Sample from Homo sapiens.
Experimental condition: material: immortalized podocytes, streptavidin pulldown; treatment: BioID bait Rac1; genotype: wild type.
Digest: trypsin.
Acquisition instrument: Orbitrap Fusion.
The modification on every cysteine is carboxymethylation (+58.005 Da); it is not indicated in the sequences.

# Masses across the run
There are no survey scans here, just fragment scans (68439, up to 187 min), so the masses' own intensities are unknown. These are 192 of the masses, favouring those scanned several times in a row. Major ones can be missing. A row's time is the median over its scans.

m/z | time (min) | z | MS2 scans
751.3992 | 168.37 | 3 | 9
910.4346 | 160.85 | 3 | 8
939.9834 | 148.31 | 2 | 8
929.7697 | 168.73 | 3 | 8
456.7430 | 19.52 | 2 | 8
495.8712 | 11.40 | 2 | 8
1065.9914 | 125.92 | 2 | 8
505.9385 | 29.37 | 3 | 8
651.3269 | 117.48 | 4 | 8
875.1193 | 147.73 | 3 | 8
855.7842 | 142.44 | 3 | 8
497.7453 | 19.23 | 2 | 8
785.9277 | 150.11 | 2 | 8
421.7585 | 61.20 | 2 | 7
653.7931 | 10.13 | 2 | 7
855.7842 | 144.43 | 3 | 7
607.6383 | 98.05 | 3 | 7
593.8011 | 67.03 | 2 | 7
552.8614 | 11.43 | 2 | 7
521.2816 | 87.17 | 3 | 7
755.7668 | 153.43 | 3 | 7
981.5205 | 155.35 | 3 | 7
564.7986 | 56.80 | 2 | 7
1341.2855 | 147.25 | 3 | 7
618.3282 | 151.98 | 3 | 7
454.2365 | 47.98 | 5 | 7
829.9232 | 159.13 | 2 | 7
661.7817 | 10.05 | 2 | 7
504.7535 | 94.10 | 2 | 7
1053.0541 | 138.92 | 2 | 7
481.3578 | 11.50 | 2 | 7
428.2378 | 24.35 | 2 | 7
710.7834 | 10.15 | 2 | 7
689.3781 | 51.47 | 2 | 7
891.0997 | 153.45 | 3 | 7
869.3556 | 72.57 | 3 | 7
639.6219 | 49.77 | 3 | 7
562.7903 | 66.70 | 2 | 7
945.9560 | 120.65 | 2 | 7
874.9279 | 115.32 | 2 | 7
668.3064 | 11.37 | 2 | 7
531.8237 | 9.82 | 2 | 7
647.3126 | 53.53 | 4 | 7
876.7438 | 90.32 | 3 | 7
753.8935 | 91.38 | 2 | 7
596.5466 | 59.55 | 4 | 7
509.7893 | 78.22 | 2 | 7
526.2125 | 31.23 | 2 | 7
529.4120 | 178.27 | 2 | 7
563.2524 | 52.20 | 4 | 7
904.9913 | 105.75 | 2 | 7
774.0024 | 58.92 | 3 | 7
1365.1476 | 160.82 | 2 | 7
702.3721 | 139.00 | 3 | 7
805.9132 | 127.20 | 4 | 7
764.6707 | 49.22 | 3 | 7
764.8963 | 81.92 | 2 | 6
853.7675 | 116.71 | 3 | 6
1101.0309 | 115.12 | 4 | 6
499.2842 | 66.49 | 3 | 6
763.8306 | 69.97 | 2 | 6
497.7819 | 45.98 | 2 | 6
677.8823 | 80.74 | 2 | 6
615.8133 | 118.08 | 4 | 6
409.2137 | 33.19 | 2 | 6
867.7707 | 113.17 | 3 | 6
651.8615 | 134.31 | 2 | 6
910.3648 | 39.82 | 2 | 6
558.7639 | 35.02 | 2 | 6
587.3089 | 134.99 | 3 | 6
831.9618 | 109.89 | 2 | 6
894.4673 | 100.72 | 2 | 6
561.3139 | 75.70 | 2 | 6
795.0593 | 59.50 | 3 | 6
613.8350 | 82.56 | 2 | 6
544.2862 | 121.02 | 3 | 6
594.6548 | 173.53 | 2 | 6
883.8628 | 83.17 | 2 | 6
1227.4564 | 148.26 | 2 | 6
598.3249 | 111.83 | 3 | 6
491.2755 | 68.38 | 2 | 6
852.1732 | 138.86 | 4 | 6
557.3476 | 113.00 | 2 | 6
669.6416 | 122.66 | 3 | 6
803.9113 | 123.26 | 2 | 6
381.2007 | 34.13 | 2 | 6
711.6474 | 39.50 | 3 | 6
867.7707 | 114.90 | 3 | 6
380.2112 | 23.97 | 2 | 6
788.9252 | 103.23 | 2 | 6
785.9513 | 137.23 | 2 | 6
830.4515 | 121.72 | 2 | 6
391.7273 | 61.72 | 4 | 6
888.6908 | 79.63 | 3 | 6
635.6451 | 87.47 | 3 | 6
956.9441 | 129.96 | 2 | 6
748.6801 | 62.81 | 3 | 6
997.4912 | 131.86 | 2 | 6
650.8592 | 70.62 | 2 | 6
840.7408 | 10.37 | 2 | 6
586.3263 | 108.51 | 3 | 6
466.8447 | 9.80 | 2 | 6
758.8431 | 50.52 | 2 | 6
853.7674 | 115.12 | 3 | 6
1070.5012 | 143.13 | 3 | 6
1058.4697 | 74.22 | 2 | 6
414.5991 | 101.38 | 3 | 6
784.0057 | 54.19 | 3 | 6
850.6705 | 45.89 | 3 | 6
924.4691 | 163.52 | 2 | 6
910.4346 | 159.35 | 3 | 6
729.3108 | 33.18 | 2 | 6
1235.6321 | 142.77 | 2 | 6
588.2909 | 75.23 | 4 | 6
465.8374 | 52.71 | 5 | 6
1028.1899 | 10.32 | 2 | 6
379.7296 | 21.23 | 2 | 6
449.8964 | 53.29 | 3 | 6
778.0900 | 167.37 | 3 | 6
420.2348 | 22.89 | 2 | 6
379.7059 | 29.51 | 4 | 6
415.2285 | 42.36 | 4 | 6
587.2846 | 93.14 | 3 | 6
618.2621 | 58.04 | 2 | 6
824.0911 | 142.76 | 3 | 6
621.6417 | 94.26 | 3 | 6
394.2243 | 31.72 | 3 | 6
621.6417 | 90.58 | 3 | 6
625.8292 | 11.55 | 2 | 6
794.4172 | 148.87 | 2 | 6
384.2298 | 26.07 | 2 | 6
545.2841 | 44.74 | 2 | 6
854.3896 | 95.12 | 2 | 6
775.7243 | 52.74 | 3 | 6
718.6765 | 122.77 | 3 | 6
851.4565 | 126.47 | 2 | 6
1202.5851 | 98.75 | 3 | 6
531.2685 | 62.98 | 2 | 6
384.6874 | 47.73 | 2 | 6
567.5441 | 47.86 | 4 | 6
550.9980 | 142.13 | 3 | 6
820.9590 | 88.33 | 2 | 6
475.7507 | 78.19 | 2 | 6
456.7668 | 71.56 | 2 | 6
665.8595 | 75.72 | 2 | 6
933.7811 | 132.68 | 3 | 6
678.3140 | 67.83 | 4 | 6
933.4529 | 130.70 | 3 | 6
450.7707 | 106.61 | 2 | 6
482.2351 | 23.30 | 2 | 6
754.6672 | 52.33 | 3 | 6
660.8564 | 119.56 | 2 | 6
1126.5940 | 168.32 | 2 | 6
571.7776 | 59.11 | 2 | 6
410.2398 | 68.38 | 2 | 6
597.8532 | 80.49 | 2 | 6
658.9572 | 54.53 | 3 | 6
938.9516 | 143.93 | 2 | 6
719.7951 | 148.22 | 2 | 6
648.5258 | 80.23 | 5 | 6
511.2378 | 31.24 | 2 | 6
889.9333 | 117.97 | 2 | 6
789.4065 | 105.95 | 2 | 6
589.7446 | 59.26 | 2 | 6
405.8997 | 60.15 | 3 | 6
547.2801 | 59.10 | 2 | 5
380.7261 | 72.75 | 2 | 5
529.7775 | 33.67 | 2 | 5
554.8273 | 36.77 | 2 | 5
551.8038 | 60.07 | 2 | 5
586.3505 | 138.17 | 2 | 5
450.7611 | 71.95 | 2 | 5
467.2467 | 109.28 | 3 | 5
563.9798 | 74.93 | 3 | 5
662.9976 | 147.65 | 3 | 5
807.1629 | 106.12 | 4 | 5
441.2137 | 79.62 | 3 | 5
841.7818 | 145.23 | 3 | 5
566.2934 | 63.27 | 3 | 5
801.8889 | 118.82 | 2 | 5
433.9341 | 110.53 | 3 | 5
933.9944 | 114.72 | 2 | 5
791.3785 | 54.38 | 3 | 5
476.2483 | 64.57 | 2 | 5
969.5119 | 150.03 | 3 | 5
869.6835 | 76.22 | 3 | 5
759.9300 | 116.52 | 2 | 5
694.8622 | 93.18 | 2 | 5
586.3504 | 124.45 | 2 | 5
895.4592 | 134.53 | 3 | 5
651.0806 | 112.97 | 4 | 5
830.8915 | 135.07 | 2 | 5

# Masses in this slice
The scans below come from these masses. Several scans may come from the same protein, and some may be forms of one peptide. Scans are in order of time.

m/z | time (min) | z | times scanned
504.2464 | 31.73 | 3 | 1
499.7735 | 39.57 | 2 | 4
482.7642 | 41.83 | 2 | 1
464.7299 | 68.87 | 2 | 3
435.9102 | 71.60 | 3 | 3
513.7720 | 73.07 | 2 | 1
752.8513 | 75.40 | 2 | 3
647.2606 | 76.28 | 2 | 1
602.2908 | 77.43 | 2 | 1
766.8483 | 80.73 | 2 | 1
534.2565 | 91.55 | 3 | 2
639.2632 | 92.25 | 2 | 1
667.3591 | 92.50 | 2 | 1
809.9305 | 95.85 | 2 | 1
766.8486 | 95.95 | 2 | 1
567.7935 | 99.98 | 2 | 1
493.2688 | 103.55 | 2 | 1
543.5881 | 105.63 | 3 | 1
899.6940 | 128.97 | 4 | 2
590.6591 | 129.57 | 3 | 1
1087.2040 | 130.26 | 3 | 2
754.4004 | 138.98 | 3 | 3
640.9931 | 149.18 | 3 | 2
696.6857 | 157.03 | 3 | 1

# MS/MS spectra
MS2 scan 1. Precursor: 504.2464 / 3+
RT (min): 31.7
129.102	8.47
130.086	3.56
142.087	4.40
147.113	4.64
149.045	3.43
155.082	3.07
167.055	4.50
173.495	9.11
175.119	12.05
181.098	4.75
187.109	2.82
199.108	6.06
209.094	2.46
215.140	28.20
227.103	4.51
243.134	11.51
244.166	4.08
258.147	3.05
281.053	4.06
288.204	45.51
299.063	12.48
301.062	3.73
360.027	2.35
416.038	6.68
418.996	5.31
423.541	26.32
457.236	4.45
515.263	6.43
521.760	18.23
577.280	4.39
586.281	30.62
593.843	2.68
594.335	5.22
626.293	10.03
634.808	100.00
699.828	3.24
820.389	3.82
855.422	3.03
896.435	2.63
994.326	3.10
Proposed peptides:
#1 LEPEEQNRPNER 99%
Peaks accounted for: [(634.808, "y(10)++"), (586.281, "y(9)++"), (215.140, "a(2)"), (423.541, "y(10)+++"), (521.760, "y(8)++"), (175.119, "y(1)"), (243.134, "b(2)"), (626.293, "y(10)-NH3++"), (515.263, "y(4)"), (199.108, "int EP-CO"), (227.103, "int EP"), (457.236, "y(7)++"), (577.280, "y(9)-H2O++"), (896.435, "y(7)-NH3"), (209.094, "int EP-H2O")]

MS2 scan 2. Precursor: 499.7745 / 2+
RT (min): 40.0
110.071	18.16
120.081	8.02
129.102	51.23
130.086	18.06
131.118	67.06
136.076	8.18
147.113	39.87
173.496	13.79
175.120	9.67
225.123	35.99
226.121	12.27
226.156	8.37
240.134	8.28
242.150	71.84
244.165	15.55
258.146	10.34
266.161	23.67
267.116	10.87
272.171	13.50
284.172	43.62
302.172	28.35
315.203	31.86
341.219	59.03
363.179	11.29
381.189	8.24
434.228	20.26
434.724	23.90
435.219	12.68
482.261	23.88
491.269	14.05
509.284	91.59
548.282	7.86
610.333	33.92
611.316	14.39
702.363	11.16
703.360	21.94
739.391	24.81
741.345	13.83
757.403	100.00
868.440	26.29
Proposed peptides:
#1 LQFTPQHK 99%
Peaks accounted for: [(757.403, "y(6)"), (509.284, "y(4)"), (242.150, "b(2)"), (129.102, "y(1)-H2O"), (284.172, "y(2)"), (147.113, "y(1)"), (225.123, "b(2)-NH3"), (610.333, "y(5)"), (868.440, "y(7)-NH3"), (739.391, "y(6)-H2O"), (434.724, "y(7)-NH3++"), (266.161, "y(2)-H2O"), (434.228, "y(7)-H2O++"), (110.071, "Imm-H"), (130.086, "y(1)-NH3"), (491.269, "prec-NH3++"), (226.121, "int PQ"), (363.179, "int PQH"), (120.081, "Imm-F")]

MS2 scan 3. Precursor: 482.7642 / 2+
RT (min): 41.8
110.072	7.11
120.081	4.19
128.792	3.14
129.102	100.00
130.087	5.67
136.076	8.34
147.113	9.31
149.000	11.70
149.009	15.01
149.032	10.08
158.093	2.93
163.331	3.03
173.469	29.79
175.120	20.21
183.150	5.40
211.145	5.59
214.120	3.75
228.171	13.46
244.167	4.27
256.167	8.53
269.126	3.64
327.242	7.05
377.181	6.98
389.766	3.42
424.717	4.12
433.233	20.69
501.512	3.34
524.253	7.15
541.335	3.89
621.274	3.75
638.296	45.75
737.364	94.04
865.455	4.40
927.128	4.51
Proposed peptides:
#1 VKVNFSDR 99%
Peaks accounted for: [(737.364, "y(6)"), (638.296, "y(5)"), (433.233, "y(7)++"), (175.120, "y(1)"), (228.171, "b(2)"), (524.253, "y(4)"), (327.242, "b(3)"), (377.181, "y(3)"), (211.145, "b(2)-NH3"), (865.455, "y(7)"), (120.081, "Imm-F"), (424.717, "y(7)-NH3++"), (214.120, "int VN"), (621.274, "y(5)-NH3"), (158.093, "y(1)-NH3")]

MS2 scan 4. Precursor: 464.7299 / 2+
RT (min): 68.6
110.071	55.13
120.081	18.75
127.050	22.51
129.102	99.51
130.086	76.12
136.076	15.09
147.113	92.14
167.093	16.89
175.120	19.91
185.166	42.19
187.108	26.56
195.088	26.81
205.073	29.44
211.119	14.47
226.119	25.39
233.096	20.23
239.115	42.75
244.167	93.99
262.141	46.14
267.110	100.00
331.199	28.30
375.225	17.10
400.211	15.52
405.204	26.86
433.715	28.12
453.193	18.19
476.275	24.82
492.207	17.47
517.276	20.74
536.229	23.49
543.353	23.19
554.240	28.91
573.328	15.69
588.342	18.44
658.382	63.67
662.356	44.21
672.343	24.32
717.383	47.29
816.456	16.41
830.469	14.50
Proposed peptides:
#1 (fo)-THWTLDK 85%
#2 T(fo)HWTLDK 5%
The fragments leave the site open.
Fragments explained for the leading candidate: [(267.110, "b(2)"), (129.102, "y(1)-H2O"), (147.113, "y(1)"), (130.086, "y(1)-NH3"), (110.071, "Imm-H"), (262.141, "y(2)"), (662.356, "y(5)"), (239.115, "a(2)"), (554.240, "b(4)"), (476.275, "y(4)"), (536.229, "b(4)-H2O"), (453.193, "b(3)"), (375.225, "y(3)"), (400.211, "y(6)++")]

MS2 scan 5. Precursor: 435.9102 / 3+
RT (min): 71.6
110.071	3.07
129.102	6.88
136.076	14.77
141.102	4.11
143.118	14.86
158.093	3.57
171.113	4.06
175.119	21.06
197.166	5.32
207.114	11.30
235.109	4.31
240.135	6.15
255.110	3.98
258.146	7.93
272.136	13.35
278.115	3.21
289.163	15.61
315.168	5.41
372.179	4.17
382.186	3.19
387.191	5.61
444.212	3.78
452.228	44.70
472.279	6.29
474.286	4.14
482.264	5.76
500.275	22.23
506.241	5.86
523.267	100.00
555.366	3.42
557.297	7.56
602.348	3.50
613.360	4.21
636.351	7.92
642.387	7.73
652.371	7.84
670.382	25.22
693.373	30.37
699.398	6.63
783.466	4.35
Proposed peptides:
#1 KEELIGIAYNR 99%
Peaks accounted for: [(523.267, "y(4)"), (452.228, "y(3)"), (693.373, "y(6)"), (670.382, "b(6)"), (500.275, "b(4)"), (175.119, "y(1)"), (289.163, "y(2)"), (143.118, "int IG-CO"), (136.076, "Imm-Y"), (272.136, "y(2)-NH3"), (207.114, "int AY-CO"), (258.146, "b(2)"), (636.351, "y(5)"), (652.371, "b(6)-H2O"), (642.387, "a(6)"), (472.279, "a(4)"), (240.135, "b(2)-H2O"), (506.241, "y(4)-NH3"), (482.264, "b(4)-H2O"), (387.191, "b(3)"), (783.466, "b(7)"), (235.109, "int AY"), (613.360, "b(5)"), (372.179, "int EEL"), (171.113, "int IG"), (158.093, "y(1)-NH3"), (278.115, "int YN")]

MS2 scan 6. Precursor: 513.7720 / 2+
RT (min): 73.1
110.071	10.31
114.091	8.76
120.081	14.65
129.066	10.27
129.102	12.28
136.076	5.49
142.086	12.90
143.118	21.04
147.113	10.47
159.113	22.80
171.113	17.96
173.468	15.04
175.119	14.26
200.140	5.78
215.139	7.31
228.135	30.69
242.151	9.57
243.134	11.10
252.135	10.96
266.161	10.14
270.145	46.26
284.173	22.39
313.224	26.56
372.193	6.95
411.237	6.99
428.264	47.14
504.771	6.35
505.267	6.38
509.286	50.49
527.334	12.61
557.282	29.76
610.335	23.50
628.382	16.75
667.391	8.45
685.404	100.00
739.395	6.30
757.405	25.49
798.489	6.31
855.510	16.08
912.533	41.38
Against scan 2, this peptide measures about 28.00 Da heavier. The peaks in common include that scan's y(1), y(2), y(4), y(5) and y(6). Moved by the same mass: that scan's b(2) to 270.145.
Proposed peptides:
#1 (fo)-LQFTPQHK 85%
#2 none of these 15%
Peaks accounted for: [(509.286, "y(4)"), (270.145, "b(2)"), (757.405, "y(6)"), (610.335, "y(5)"), (284.173, "y(2)"), (120.081, "Imm-F"), (142.086, "b(1)"), (129.102, "y(1)-H2O"), (252.135, "b(2)-H2O"), (147.113, "y(1)"), (110.071, "Imm-H"), (266.161, "y(2)-H2O"), (242.151, "a(2)"), (114.091, "a(1)"), (505.267, "prec-NH3++"), (504.771, "prec-H2O++"), (739.395, "y(6)-H2O")]

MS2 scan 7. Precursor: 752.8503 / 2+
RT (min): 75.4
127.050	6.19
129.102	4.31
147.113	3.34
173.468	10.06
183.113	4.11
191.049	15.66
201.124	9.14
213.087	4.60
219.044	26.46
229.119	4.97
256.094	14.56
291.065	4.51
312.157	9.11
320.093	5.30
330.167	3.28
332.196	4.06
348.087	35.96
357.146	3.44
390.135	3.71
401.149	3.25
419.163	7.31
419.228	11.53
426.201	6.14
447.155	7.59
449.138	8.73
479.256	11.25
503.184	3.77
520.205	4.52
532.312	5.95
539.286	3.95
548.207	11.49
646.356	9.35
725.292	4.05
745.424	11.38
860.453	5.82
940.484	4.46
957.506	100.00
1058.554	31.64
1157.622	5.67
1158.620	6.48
Proposed peptides:
#1 GCEVTPDVNISGQK 99%
Peaks accounted for: [(957.506, "y(9)"), (348.087, "b(3)"), (1058.554, "y(10)"), (219.044, "b(2)"), (191.049, "a(2)"), (419.228, "y(4)"), (548.207, "b(5)"), (745.424, "y(7)"), (479.256, "y(9)++"), (646.356, "y(6)"), (201.124, "int VT"), (312.157, "int PDV"), (447.155, "b(4)"), (419.163, "a(4)"), (1158.620, "y(11) isotope"), (426.201, "int PDVN"), (532.312, "y(5)"), (860.453, "y(8)"), (1157.622, "y(11)"), (320.093, "a(3)"), (229.119, "int EV"), (213.087, "int PD"), (291.065, "int CE"), (940.484, "y(9)-NH3"), (129.102, "y(1)-H2O"), (183.113, "int VT-H2O"), (332.196, "y(3)"), (539.286, "int PDVNI"), (390.135, "int CEV"), (147.113, "y(1)"), (330.167, "int EVT")]

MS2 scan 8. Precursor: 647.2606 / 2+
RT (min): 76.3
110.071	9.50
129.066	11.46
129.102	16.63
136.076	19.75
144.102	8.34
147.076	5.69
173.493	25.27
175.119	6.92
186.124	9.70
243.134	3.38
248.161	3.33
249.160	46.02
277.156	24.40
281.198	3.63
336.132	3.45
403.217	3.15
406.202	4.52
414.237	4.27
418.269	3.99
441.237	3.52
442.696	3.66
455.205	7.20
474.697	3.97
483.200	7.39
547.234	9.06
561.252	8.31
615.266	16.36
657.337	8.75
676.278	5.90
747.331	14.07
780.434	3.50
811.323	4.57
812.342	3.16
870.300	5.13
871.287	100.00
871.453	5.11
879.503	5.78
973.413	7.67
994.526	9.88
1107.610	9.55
Proposed peptides:
#1 (pyro)-QYAHWM(ox)AACR 90%
Peaks accounted for: [(136.076, "Imm-Y"), (110.071, "Imm-H"), (483.200, "b(4)"), (455.205, "a(4)"), (175.119, "y(1)"), (811.323, "y(6)"), (474.697, "y(7)++"), (442.696, "y(7)-CH4SO++"), (336.132, "y(2)")]

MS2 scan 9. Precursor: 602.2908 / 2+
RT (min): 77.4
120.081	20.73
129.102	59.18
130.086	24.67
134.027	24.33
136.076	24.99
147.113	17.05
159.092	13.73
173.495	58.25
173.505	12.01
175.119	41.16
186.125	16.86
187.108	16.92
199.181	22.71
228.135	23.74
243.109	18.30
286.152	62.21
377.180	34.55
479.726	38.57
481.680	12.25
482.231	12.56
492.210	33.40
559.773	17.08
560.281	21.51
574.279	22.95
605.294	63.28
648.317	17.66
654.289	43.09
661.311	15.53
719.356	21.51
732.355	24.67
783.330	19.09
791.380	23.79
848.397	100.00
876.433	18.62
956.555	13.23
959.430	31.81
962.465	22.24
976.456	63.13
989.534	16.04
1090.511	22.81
Proposed peptides:
#1 INQGWLDS(fo)SR 45%
#2 INQGWLDSS(fo)R 45%
The fragments leave the site open.
Fragments explained for the leading candidate: [(848.397, "y(7)"), (605.294, "y(5)"), (976.456, "y(8)"), (175.119, "y(1)"), (479.726, "y(8)-H2O++"), (377.180, "y(3)"), (492.210, "y(4)"), (959.430, "y(8)-NH3"), (791.380, "y(6)"), (228.135, "b(2)"), (1090.511, "y(9)"), (243.109, "int NQ"), (159.092, "Imm-W")]

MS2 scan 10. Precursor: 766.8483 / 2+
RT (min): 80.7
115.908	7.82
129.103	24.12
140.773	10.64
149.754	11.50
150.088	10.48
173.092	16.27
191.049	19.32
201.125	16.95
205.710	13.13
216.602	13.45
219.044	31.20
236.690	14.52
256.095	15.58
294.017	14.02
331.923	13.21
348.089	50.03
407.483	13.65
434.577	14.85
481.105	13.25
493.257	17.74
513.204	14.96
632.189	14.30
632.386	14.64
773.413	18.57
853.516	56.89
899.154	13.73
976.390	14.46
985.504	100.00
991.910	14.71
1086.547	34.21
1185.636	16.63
Proposed peptides:
#1 GCEVTPDVNIS(fo)GQK 35%
#2 none of these 65%
Peaks accounted for: [(985.504, "y(9)"), (348.089, "b(3)"), (1086.547, "y(10)"), (219.044, "b(2)"), (129.103, "y(1)-H2O"), (191.049, "a(2)"), (773.413, "y(7)"), (493.257, "y(9)++"), (201.125, "int VT"), (1185.636, "y(11)")]

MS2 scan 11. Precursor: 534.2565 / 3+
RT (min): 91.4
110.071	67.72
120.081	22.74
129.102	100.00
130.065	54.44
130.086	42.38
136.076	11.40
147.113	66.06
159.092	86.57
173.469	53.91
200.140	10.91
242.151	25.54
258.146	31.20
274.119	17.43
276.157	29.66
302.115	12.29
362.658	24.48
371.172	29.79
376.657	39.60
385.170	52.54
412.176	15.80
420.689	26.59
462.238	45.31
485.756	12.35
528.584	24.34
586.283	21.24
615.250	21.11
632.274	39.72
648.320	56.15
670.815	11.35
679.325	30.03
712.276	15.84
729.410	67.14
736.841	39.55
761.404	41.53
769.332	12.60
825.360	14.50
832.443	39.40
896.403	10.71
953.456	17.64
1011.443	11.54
Proposed peptides:
#1 KDWSDHALWWEK 99%
Peaks accounted for: [(129.102, "y(1)-H2O"), (159.092, "Imm-W"), (110.071, "Imm-H"), (147.113, "y(1)"), (648.320, "y(4)"), (385.170, "b(6)++"), (462.238, "y(3)"), (130.086, "y(1)-NH3"), (761.404, "y(5)"), (632.274, "b(5)"), (376.657, "b(6)-NH3++"), (736.841, "y(11)++"), (832.443, "y(6)"), (258.146, "y(2)-H2O"), (679.325, "y(10)++"), (276.157, "y(2)"), (420.689, "b(7)++"), (528.584, "prec-NH3+++"), (586.283, "y(9)++"), (615.250, "b(5)-NH3"), (953.456, "b(8)"), (274.119, "int WS"), (412.176, "b(7)-NH3++"), (769.332, "b(6)"), (302.115, "int DW"), (670.815, "y(10)-NH3++")]

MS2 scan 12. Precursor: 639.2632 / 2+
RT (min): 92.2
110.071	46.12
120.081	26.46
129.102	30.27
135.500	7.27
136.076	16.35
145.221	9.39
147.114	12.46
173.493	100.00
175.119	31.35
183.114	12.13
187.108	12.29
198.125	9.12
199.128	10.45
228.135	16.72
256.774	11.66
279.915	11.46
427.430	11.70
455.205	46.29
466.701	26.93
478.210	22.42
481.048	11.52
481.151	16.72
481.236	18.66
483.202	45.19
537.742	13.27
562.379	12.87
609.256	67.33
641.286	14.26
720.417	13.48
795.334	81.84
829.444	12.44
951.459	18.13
Relative to scan 8, the neutral mass is about 15.99 Da lighter. Recurring here: that scan's b(4) and y(1). Shifted by that mass, divided by the ion's charge: that scan's y(6) to 795.334, y(7)++ to 466.701.
Proposed peptides:
#1 (pyro)-QYAHWMAACR 99%
Peaks accounted for: [(795.334, "y(6)"), (609.256, "y(5)"), (455.205, "a(4)"), (110.071, "Imm-H"), (483.202, "b(4)"), (175.119, "y(1)"), (466.701, "y(7)++"), (478.210, "y(4)"), (136.076, "Imm-Y")]

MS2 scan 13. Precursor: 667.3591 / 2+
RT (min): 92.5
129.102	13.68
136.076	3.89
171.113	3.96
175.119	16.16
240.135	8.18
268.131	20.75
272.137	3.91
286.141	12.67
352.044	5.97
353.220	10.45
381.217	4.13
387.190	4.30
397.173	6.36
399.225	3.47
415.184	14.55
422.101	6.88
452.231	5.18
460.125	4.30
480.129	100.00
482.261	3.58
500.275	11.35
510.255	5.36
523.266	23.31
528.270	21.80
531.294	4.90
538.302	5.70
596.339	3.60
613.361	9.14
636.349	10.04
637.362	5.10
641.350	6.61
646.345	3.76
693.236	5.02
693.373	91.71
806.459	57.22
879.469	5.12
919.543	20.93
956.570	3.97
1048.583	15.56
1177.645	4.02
Compared with scan 5, this peptide measures about 27.99 Da heavier. Recurring here: scan 5's y(1), y(3), y(4), y(5) and y(6). Moved by the same mass: that scan's b(2) to 286.141, b(3) to 415.184, b(4) to 528.270, b(5) to 641.350.
Proposed peptides:
#1 (fo)-KEELIGIAYNR 80%
#2 K(fo)EELIGIAYNR 10%
The fragments leave the site open.
Fragments explained for the leading candidate: [(693.373, "y(6)"), (806.459, "y(7)"), (523.266, "y(4)"), (528.270, "b(4)"), (919.543, "y(8)"), (268.131, "b(2)-H2O"), (175.119, "y(1)"), (1048.583, "y(9)"), (415.184, "b(3)"), (129.102, "a(1)"), (286.141, "b(2)"), (500.275, "a(4)"), (636.349, "y(5)"), (613.361, "a(5)"), (641.350, "b(5)"), (397.173, "b(3)-H2O"), (510.255, "b(4)-H2O"), (452.231, "y(3)"), (387.190, "a(3)"), (171.113, "int IG"), (272.137, "y(2)-NH3"), (136.076, "Imm-Y")]

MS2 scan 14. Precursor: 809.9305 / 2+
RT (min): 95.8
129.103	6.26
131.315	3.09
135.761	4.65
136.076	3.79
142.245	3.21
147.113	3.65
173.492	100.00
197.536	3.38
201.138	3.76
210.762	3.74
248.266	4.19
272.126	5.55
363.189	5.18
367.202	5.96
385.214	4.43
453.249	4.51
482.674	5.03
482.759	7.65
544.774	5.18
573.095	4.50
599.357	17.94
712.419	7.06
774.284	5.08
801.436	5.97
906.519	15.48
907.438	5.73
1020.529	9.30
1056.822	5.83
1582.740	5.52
Proposed peptides:
#1 (fo)-VGSLDNVGHLPAGGAVK 35%
#2 none of these 65%
Peaks accounted for: [(599.357, "y(7)"), (906.519, "y(10)"), (1020.529, "b(10)"), (129.103, "y(1)-H2O"), (801.436, "prec-NH3++"), (367.202, "b(4)-H2O"), (907.438, "b(9)"), (272.126, "b(3)"), (453.249, "int PAGGAV"), (385.214, "b(4)"), (147.113, "y(1)")]

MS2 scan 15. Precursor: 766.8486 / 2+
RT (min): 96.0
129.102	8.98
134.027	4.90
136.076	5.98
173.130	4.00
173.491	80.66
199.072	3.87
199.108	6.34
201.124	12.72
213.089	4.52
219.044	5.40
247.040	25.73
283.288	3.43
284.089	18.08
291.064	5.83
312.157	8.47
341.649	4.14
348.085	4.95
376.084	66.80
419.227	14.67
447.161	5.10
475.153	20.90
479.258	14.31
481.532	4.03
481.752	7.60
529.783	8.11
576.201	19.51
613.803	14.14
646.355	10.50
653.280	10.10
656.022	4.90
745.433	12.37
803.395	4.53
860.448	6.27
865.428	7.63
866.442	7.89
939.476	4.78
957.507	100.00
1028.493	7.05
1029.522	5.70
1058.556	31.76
Against scan 7, the neutral mass is about 28.00 Da heavier. Shared peaks include scan 7's y(4), y(6), y(7), y(8), y(9), y(9)++ and y(10). Moved by the same mass: that scan's b(2) to 247.040, b(3) to 376.084, b(4) to 475.153, b(5) to 576.201.
Proposed peptides:
#1 (fo)-GCEVTPDVNISGQK 90%
Peaks accounted for: [(957.507, "y(9)"), (376.084, "b(3)"), (1058.556, "y(10)"), (247.040, "b(2)"), (475.153, "b(4)"), (576.201, "b(5)"), (419.227, "y(4)"), (479.258, "y(9)++"), (201.124, "int VT"), (745.433, "y(7)"), (646.355, "y(6)"), (129.102, "y(1)-H2O"), (312.157, "int PDV"), (529.783, "y(10)++"), (199.108, "int TP"), (860.448, "y(8)"), (291.064, "int CE"), (219.044, "a(2)"), (447.161, "a(4)"), (348.085, "a(3)"), (213.089, "int PD"), (173.130, "int VT-CO")]

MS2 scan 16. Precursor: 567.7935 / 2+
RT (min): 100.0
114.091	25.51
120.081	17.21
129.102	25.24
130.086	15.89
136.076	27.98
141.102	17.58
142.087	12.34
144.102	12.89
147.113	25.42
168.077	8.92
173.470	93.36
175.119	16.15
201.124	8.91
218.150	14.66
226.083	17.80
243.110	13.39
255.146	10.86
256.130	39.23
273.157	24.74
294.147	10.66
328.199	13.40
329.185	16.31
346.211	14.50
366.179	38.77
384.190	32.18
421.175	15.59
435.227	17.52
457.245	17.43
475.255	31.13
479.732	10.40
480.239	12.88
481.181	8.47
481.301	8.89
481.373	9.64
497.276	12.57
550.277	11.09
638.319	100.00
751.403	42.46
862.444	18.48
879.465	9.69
Proposed peptides:
#1 (fo)-INQLYEQAK 90%
Peaks accounted for: [(638.319, "y(5)"), (751.403, "y(6)"), (256.130, "b(2)"), (366.179, "b(3)-H2O"), (384.190, "b(3)"), (475.255, "y(4)"), (136.076, "Imm-Y"), (114.091, "a(1)"), (147.113, "y(1)"), (129.102, "y(1)-H2O"), (862.444, "y(7)-NH3"), (457.245, "y(4)-H2O"), (329.185, "y(3)-NH3"), (130.086, "y(1)-NH3"), (421.175, "int YEQ"), (218.150, "y(2)"), (346.211, "y(3)"), (328.199, "y(3)-H2O"), (243.110, "int NQ"), (497.276, "b(4)"), (142.087, "b(1)"), (879.465, "y(7)"), (201.124, "y(2)-NH3")]

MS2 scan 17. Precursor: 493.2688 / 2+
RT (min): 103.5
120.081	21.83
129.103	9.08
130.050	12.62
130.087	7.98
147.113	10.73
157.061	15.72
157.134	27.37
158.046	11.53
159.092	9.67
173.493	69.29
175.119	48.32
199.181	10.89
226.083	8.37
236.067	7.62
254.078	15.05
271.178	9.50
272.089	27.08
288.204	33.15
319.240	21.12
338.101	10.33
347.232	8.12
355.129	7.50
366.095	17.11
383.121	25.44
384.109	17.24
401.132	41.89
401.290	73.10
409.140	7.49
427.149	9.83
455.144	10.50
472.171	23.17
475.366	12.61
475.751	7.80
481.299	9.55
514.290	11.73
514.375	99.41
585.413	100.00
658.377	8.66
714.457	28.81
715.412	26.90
Proposed peptides:
#1 (fo)-ENEALLLR 90%
Peaks accounted for: [(585.413, "y(5)"), (514.375, "y(4)"), (401.290, "y(3)"), (175.119, "y(1)"), (401.132, "b(3)"), (288.204, "y(2)"), (714.457, "y(6)"), (272.089, "b(2)"), (383.121, "b(3)-H2O"), (472.171, "b(4)"), (384.109, "b(3)-NH3"), (254.078, "b(2)-H2O"), (130.050, "a(1)"), (158.046, "b(1)"), (455.144, "b(4)-NH3"), (271.178, "y(2)-NH3")]

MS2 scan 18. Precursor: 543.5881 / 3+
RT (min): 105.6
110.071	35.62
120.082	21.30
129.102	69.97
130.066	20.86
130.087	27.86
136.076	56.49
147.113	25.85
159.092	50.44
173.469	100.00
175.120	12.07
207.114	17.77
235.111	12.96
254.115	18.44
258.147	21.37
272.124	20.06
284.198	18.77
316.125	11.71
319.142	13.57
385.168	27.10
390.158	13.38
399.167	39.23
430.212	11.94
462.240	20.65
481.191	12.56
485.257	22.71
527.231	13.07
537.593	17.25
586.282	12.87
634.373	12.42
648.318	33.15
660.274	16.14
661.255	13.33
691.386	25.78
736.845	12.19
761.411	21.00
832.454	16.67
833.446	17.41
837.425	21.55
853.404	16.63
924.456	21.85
Against scan 11, the neutral mass is about 27.99 Da heavier. The peaks in common include scan 11's y(1), y(3), y(4), y(5), y(6), y(9)++ and y(11)++. Moved by the same mass, divided by the ion's charge: scan 11's b(5) to 660.274, b(6)++ to 399.167.
Proposed peptides:
#1 (fo)-KDWSDHALWWEK 80%
#2 KDWS(fo)DHALWWEK 5%
#3 none of these 15%
The fragments leave the site open.
Fragments explained for the leading candidate: [(129.102, "a(1)"), (159.092, "Imm-W"), (399.167, "b(6)++"), (110.071, "Imm-H"), (648.318, "y(4)"), (130.087, "y(1)-NH3"), (147.113, "y(1)"), (485.257, "y(7)++"), (258.147, "y(2)-H2O"), (761.411, "y(5)"), (130.066, "y(2)-NH3++"), (462.240, "y(3)"), (272.124, "b(2)"), (254.115, "b(2)-H2O"), (537.593, "prec-H2O+++"), (832.454, "y(6)"), (660.274, "b(5)"), (390.158, "b(6)-H2O++"), (527.231, "b(4)-H2O"), (586.282, "y(9)++"), (736.845, "y(11)++"), (430.212, "a(3)")]

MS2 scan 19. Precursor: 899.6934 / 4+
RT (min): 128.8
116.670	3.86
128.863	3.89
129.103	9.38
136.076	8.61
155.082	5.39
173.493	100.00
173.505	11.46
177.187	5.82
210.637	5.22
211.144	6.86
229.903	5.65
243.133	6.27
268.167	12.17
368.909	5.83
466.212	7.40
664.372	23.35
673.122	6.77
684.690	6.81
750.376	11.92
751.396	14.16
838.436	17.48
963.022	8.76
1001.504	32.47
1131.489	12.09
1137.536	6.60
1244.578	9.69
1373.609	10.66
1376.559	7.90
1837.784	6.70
Proposed peptides:
#1 KLDDQSEDEALELEGPLITPGSGSIYSSPGLYSK 90%
Peaks accounted for: [(1001.504, "y(9)"), (664.372, "y(6)"), (838.436, "y(8)"), (751.396, "y(7)"), (268.167, "int GPL"), (1131.489, "b(10)"), (750.376, "y(15)++"), (1373.609, "b(12)"), (1244.578, "b(11)"), (129.103, "y(1)-H2O"), (136.076, "Imm-Y"), (466.212, "b(8)++")]

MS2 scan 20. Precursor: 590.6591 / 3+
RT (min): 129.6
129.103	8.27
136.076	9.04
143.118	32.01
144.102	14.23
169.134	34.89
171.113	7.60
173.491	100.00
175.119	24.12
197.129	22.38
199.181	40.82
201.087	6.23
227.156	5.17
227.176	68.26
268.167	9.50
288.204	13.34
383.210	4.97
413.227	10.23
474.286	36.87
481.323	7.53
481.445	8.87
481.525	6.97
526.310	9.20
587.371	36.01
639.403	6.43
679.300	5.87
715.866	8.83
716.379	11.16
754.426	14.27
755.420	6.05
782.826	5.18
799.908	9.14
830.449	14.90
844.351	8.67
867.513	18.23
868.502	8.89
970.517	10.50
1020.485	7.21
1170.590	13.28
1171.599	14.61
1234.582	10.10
Proposed peptides:
#1 LLIPVAEGM(ox)NEIWLR 99%
Peaks accounted for: [(227.176, "b(2)"), (199.181, "a(2)"), (474.286, "y(3)"), (587.371, "y(4)"), (175.119, "y(1)"), (830.449, "y(6)"), (1171.599, "y(10)-CH4SO isotope"), (288.204, "y(2)"), (1170.590, "y(10)-CH4SO"), (970.517, "y(8)-CH4SO"), (1234.582, "y(10)"), (268.167, "int PVA"), (715.866, "y(12)++")]

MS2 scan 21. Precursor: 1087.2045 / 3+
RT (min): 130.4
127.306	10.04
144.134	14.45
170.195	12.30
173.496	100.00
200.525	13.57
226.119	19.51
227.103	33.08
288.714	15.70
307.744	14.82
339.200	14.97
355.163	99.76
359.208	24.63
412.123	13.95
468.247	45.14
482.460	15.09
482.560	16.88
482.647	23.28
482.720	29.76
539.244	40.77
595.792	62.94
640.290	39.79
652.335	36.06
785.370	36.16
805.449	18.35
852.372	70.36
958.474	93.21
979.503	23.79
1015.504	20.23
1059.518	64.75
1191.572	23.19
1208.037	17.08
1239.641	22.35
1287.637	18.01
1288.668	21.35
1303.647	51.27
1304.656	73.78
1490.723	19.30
Proposed peptides:
#1 M(ox)QHLNPDPQLIPEQITTDITPECLVSPR 90%
Peaks accounted for: [(355.163, "int PEQ"), (958.474, "y(8)"), (1304.656, "b(11) isotope"), (852.372, "b(7)"), (1059.518, "y(9)"), (595.792, "b(10)++"), (1303.647, "b(11)"), (468.247, "int IPEQ"), (539.244, "b(9)++"), (640.290, "b(5)"), (652.335, "b(11)++"), (227.103, "int PE"), (359.208, "y(3)"), (1191.572, "b(21)-NH3++"), (226.119, "int PQ"), (1287.637, "y(11)")]

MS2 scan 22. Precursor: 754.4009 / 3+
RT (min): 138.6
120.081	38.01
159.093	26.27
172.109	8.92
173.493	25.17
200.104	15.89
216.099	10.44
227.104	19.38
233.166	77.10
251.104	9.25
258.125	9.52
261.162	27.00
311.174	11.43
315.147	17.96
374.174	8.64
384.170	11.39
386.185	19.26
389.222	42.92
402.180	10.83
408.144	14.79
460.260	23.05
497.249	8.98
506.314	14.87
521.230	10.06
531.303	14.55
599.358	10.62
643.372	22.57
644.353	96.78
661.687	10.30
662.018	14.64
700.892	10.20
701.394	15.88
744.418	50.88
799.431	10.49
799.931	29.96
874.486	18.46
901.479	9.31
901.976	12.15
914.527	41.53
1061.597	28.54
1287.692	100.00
Proposed peptides:
#1 FIQAWQSLPEFGITHFIAR 99%
Peaks accounted for: [(1287.692, "y(11)"), (644.353, "y(11)++"), (233.166, "a(2)"), (744.418, "y(6)"), (389.222, "b(3)"), (914.527, "y(8)"), (120.081, "Imm-F"), (799.931, "y(14)-NH3++"), (1061.597, "y(9)"), (261.162, "b(2)"), (159.093, "Imm-W"), (460.260, "b(4)"), (643.372, "y(5)"), (227.104, "int PE"), (386.185, "int QAW"), (315.147, "int WQ"), (200.104, "int QA"), (701.394, "y(12)++ isotope"), (506.314, "y(4)"), (531.303, "y(9)++"), (901.976, "y(15)++ isotope"), (384.170, "int WQS-H2O"), (402.180, "int WQS"), (799.431, "y(14)-H2O++"), (216.099, "int QS"), (700.892, "y(12)++"), (258.125, "int AW"), (901.479, "y(15)++"), (172.109, "int QA-CO"), (374.174, "int PEF")]

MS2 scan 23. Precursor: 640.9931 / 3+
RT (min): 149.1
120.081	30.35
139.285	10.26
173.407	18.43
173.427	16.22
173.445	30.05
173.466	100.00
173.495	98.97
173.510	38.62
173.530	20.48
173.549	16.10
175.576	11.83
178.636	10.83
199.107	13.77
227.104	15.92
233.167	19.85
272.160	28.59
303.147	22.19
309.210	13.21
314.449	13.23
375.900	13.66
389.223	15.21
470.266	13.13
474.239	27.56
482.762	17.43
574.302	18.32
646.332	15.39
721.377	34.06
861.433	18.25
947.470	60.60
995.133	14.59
Relative to scan 22, the neutral mass is about 340.22 Da lighter. The peaks in common include that scan's b(3). Shifted by that mass, divided by the ion's charge: that scan's y(5) to 303.147 (y(2) here), y(8) to 574.302 (y(5) here), y(9) to 721.377 (y(6) here), y(11) to 947.470 (y(8) here), y(11)++ to 474.239 (y(8)++ here).
Proposed peptides:
#1 FIQAWQSLPEFGITHF 90%
Peaks accounted for: [(947.470, "y(8)"), (721.377, "y(6)"), (120.081, "Imm-F"), (272.160, "int GIT"), (474.239, "y(8)++"), (303.147, "y(2)"), (233.167, "a(2)"), (574.302, "y(5)"), (861.433, "b(7)"), (389.223, "b(3)")]

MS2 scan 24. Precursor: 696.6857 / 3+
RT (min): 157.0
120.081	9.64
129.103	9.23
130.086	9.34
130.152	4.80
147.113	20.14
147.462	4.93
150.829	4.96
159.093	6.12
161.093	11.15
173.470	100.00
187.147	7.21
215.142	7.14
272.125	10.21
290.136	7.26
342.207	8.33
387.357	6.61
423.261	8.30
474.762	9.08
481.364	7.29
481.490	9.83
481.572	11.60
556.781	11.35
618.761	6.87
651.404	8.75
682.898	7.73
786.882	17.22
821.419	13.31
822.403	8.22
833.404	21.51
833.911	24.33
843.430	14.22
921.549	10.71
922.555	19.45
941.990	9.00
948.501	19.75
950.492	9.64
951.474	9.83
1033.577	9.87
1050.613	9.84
Proposed peptides:
#1 TSTILGDITSIPELADYIK with a calcium ion in place of two protons (+37.947 Da); the site is not settled 40%
#2 none of these 60%
Peaks accounted for: [(147.113, "y(1)"), (948.501, "y(8)"), (786.882, "y(14)++"), (843.430, "y(15)++"), (161.093, "a(2)"), (272.125, "b(3)-H2O"), (950.492, "y(17)++"), (130.086, "y(1)-NH3"), (129.103, "y(1)-H2O"), (474.762, "y(8)++"), (941.990, "y(17)-NH3++"), (423.261, "y(3)"), (290.136, "b(3)")]

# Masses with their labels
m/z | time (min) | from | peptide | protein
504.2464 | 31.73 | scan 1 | LEPEEQNRPNER | NSD3
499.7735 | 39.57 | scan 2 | LQFTPQHK | FERMT2
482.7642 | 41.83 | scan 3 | VKVNFSDR | FERMT2
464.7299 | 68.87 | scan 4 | (fo)-THWTLDK (site uncertain) | FERMT2 (or a close relative)
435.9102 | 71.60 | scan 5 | KEELIGIAYNR | FERMT2
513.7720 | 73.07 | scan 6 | (fo)-LQFTPQHK | FERMT2
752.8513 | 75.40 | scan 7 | GCEVTPDVNISGQK | FERMT2
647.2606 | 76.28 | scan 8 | (pyro)-QYAHWM(ox)AACR | FERMT2
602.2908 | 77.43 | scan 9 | INQGWLDS(fo)SR (site uncertain) | FERMT2
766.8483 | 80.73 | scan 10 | GCEVTPDVNIS(fo)GQK (only a guess) | FERMT2, if the peptide is right
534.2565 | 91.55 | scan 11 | KDWSDHALWWEK | FERMT2
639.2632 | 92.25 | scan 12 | (pyro)-QYAHWMAACR | FERMT2
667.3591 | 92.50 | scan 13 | (fo)-KEELIGIAYNR (site uncertain) | FERMT2
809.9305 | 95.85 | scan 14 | (fo)-VGSLDNVGHLPAGGAVK (only a guess) | MAP4, if the peptide is right
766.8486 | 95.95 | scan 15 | (fo)-GCEVTPDVNISGQK | FERMT2
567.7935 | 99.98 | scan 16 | (fo)-INQLYEQAK | FERMT2
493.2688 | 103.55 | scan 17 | (fo)-ENEALLLR | FERMT2
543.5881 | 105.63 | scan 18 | (fo)-KDWSDHALWWEK (site uncertain) | FERMT2
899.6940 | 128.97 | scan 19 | KLDDQSEDEALELEGPLITPGSGSIYSSPGLYSK | FERMT2
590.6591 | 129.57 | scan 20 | LLIPVAEGM(ox)NEIWLR | FERMT2
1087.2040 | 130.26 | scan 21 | M(ox)QHLNPDPQLIPEQITTDITPECLVSPR | FERMT2
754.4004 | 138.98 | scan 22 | FIQAWQSLPEFGITHFIAR | FERMT2
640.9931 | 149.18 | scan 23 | FIQAWQSLPEFGITHF | FERMT2
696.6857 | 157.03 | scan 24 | TSTILGDITSIPELADYIK and a calcium ion in place of two protons (+37.947 Da), position not fixed by the fragments (only a guess) | FERMT2, if the peptide is right

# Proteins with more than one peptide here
- Scans 2, 3, 4, 5, 6, 7, 8, 9, 11, 12, 13, 15, 16, 17, 18, 19, 20, 21, 22 and 23: 15 peptides of Fermitin family homolog 2 (FERMT2, Q96AC1). These scans cover residues 56-67, 75-81, 90-97, 111-118, 154-187, 248-257, 266-273, 291-299, 425-438, 443-457, 463-472, 498-525, 558-576 and 582-592 of its 680 residues. 1 of the peptides could also come from a close relative. Scans 10 and 24 may belong here too.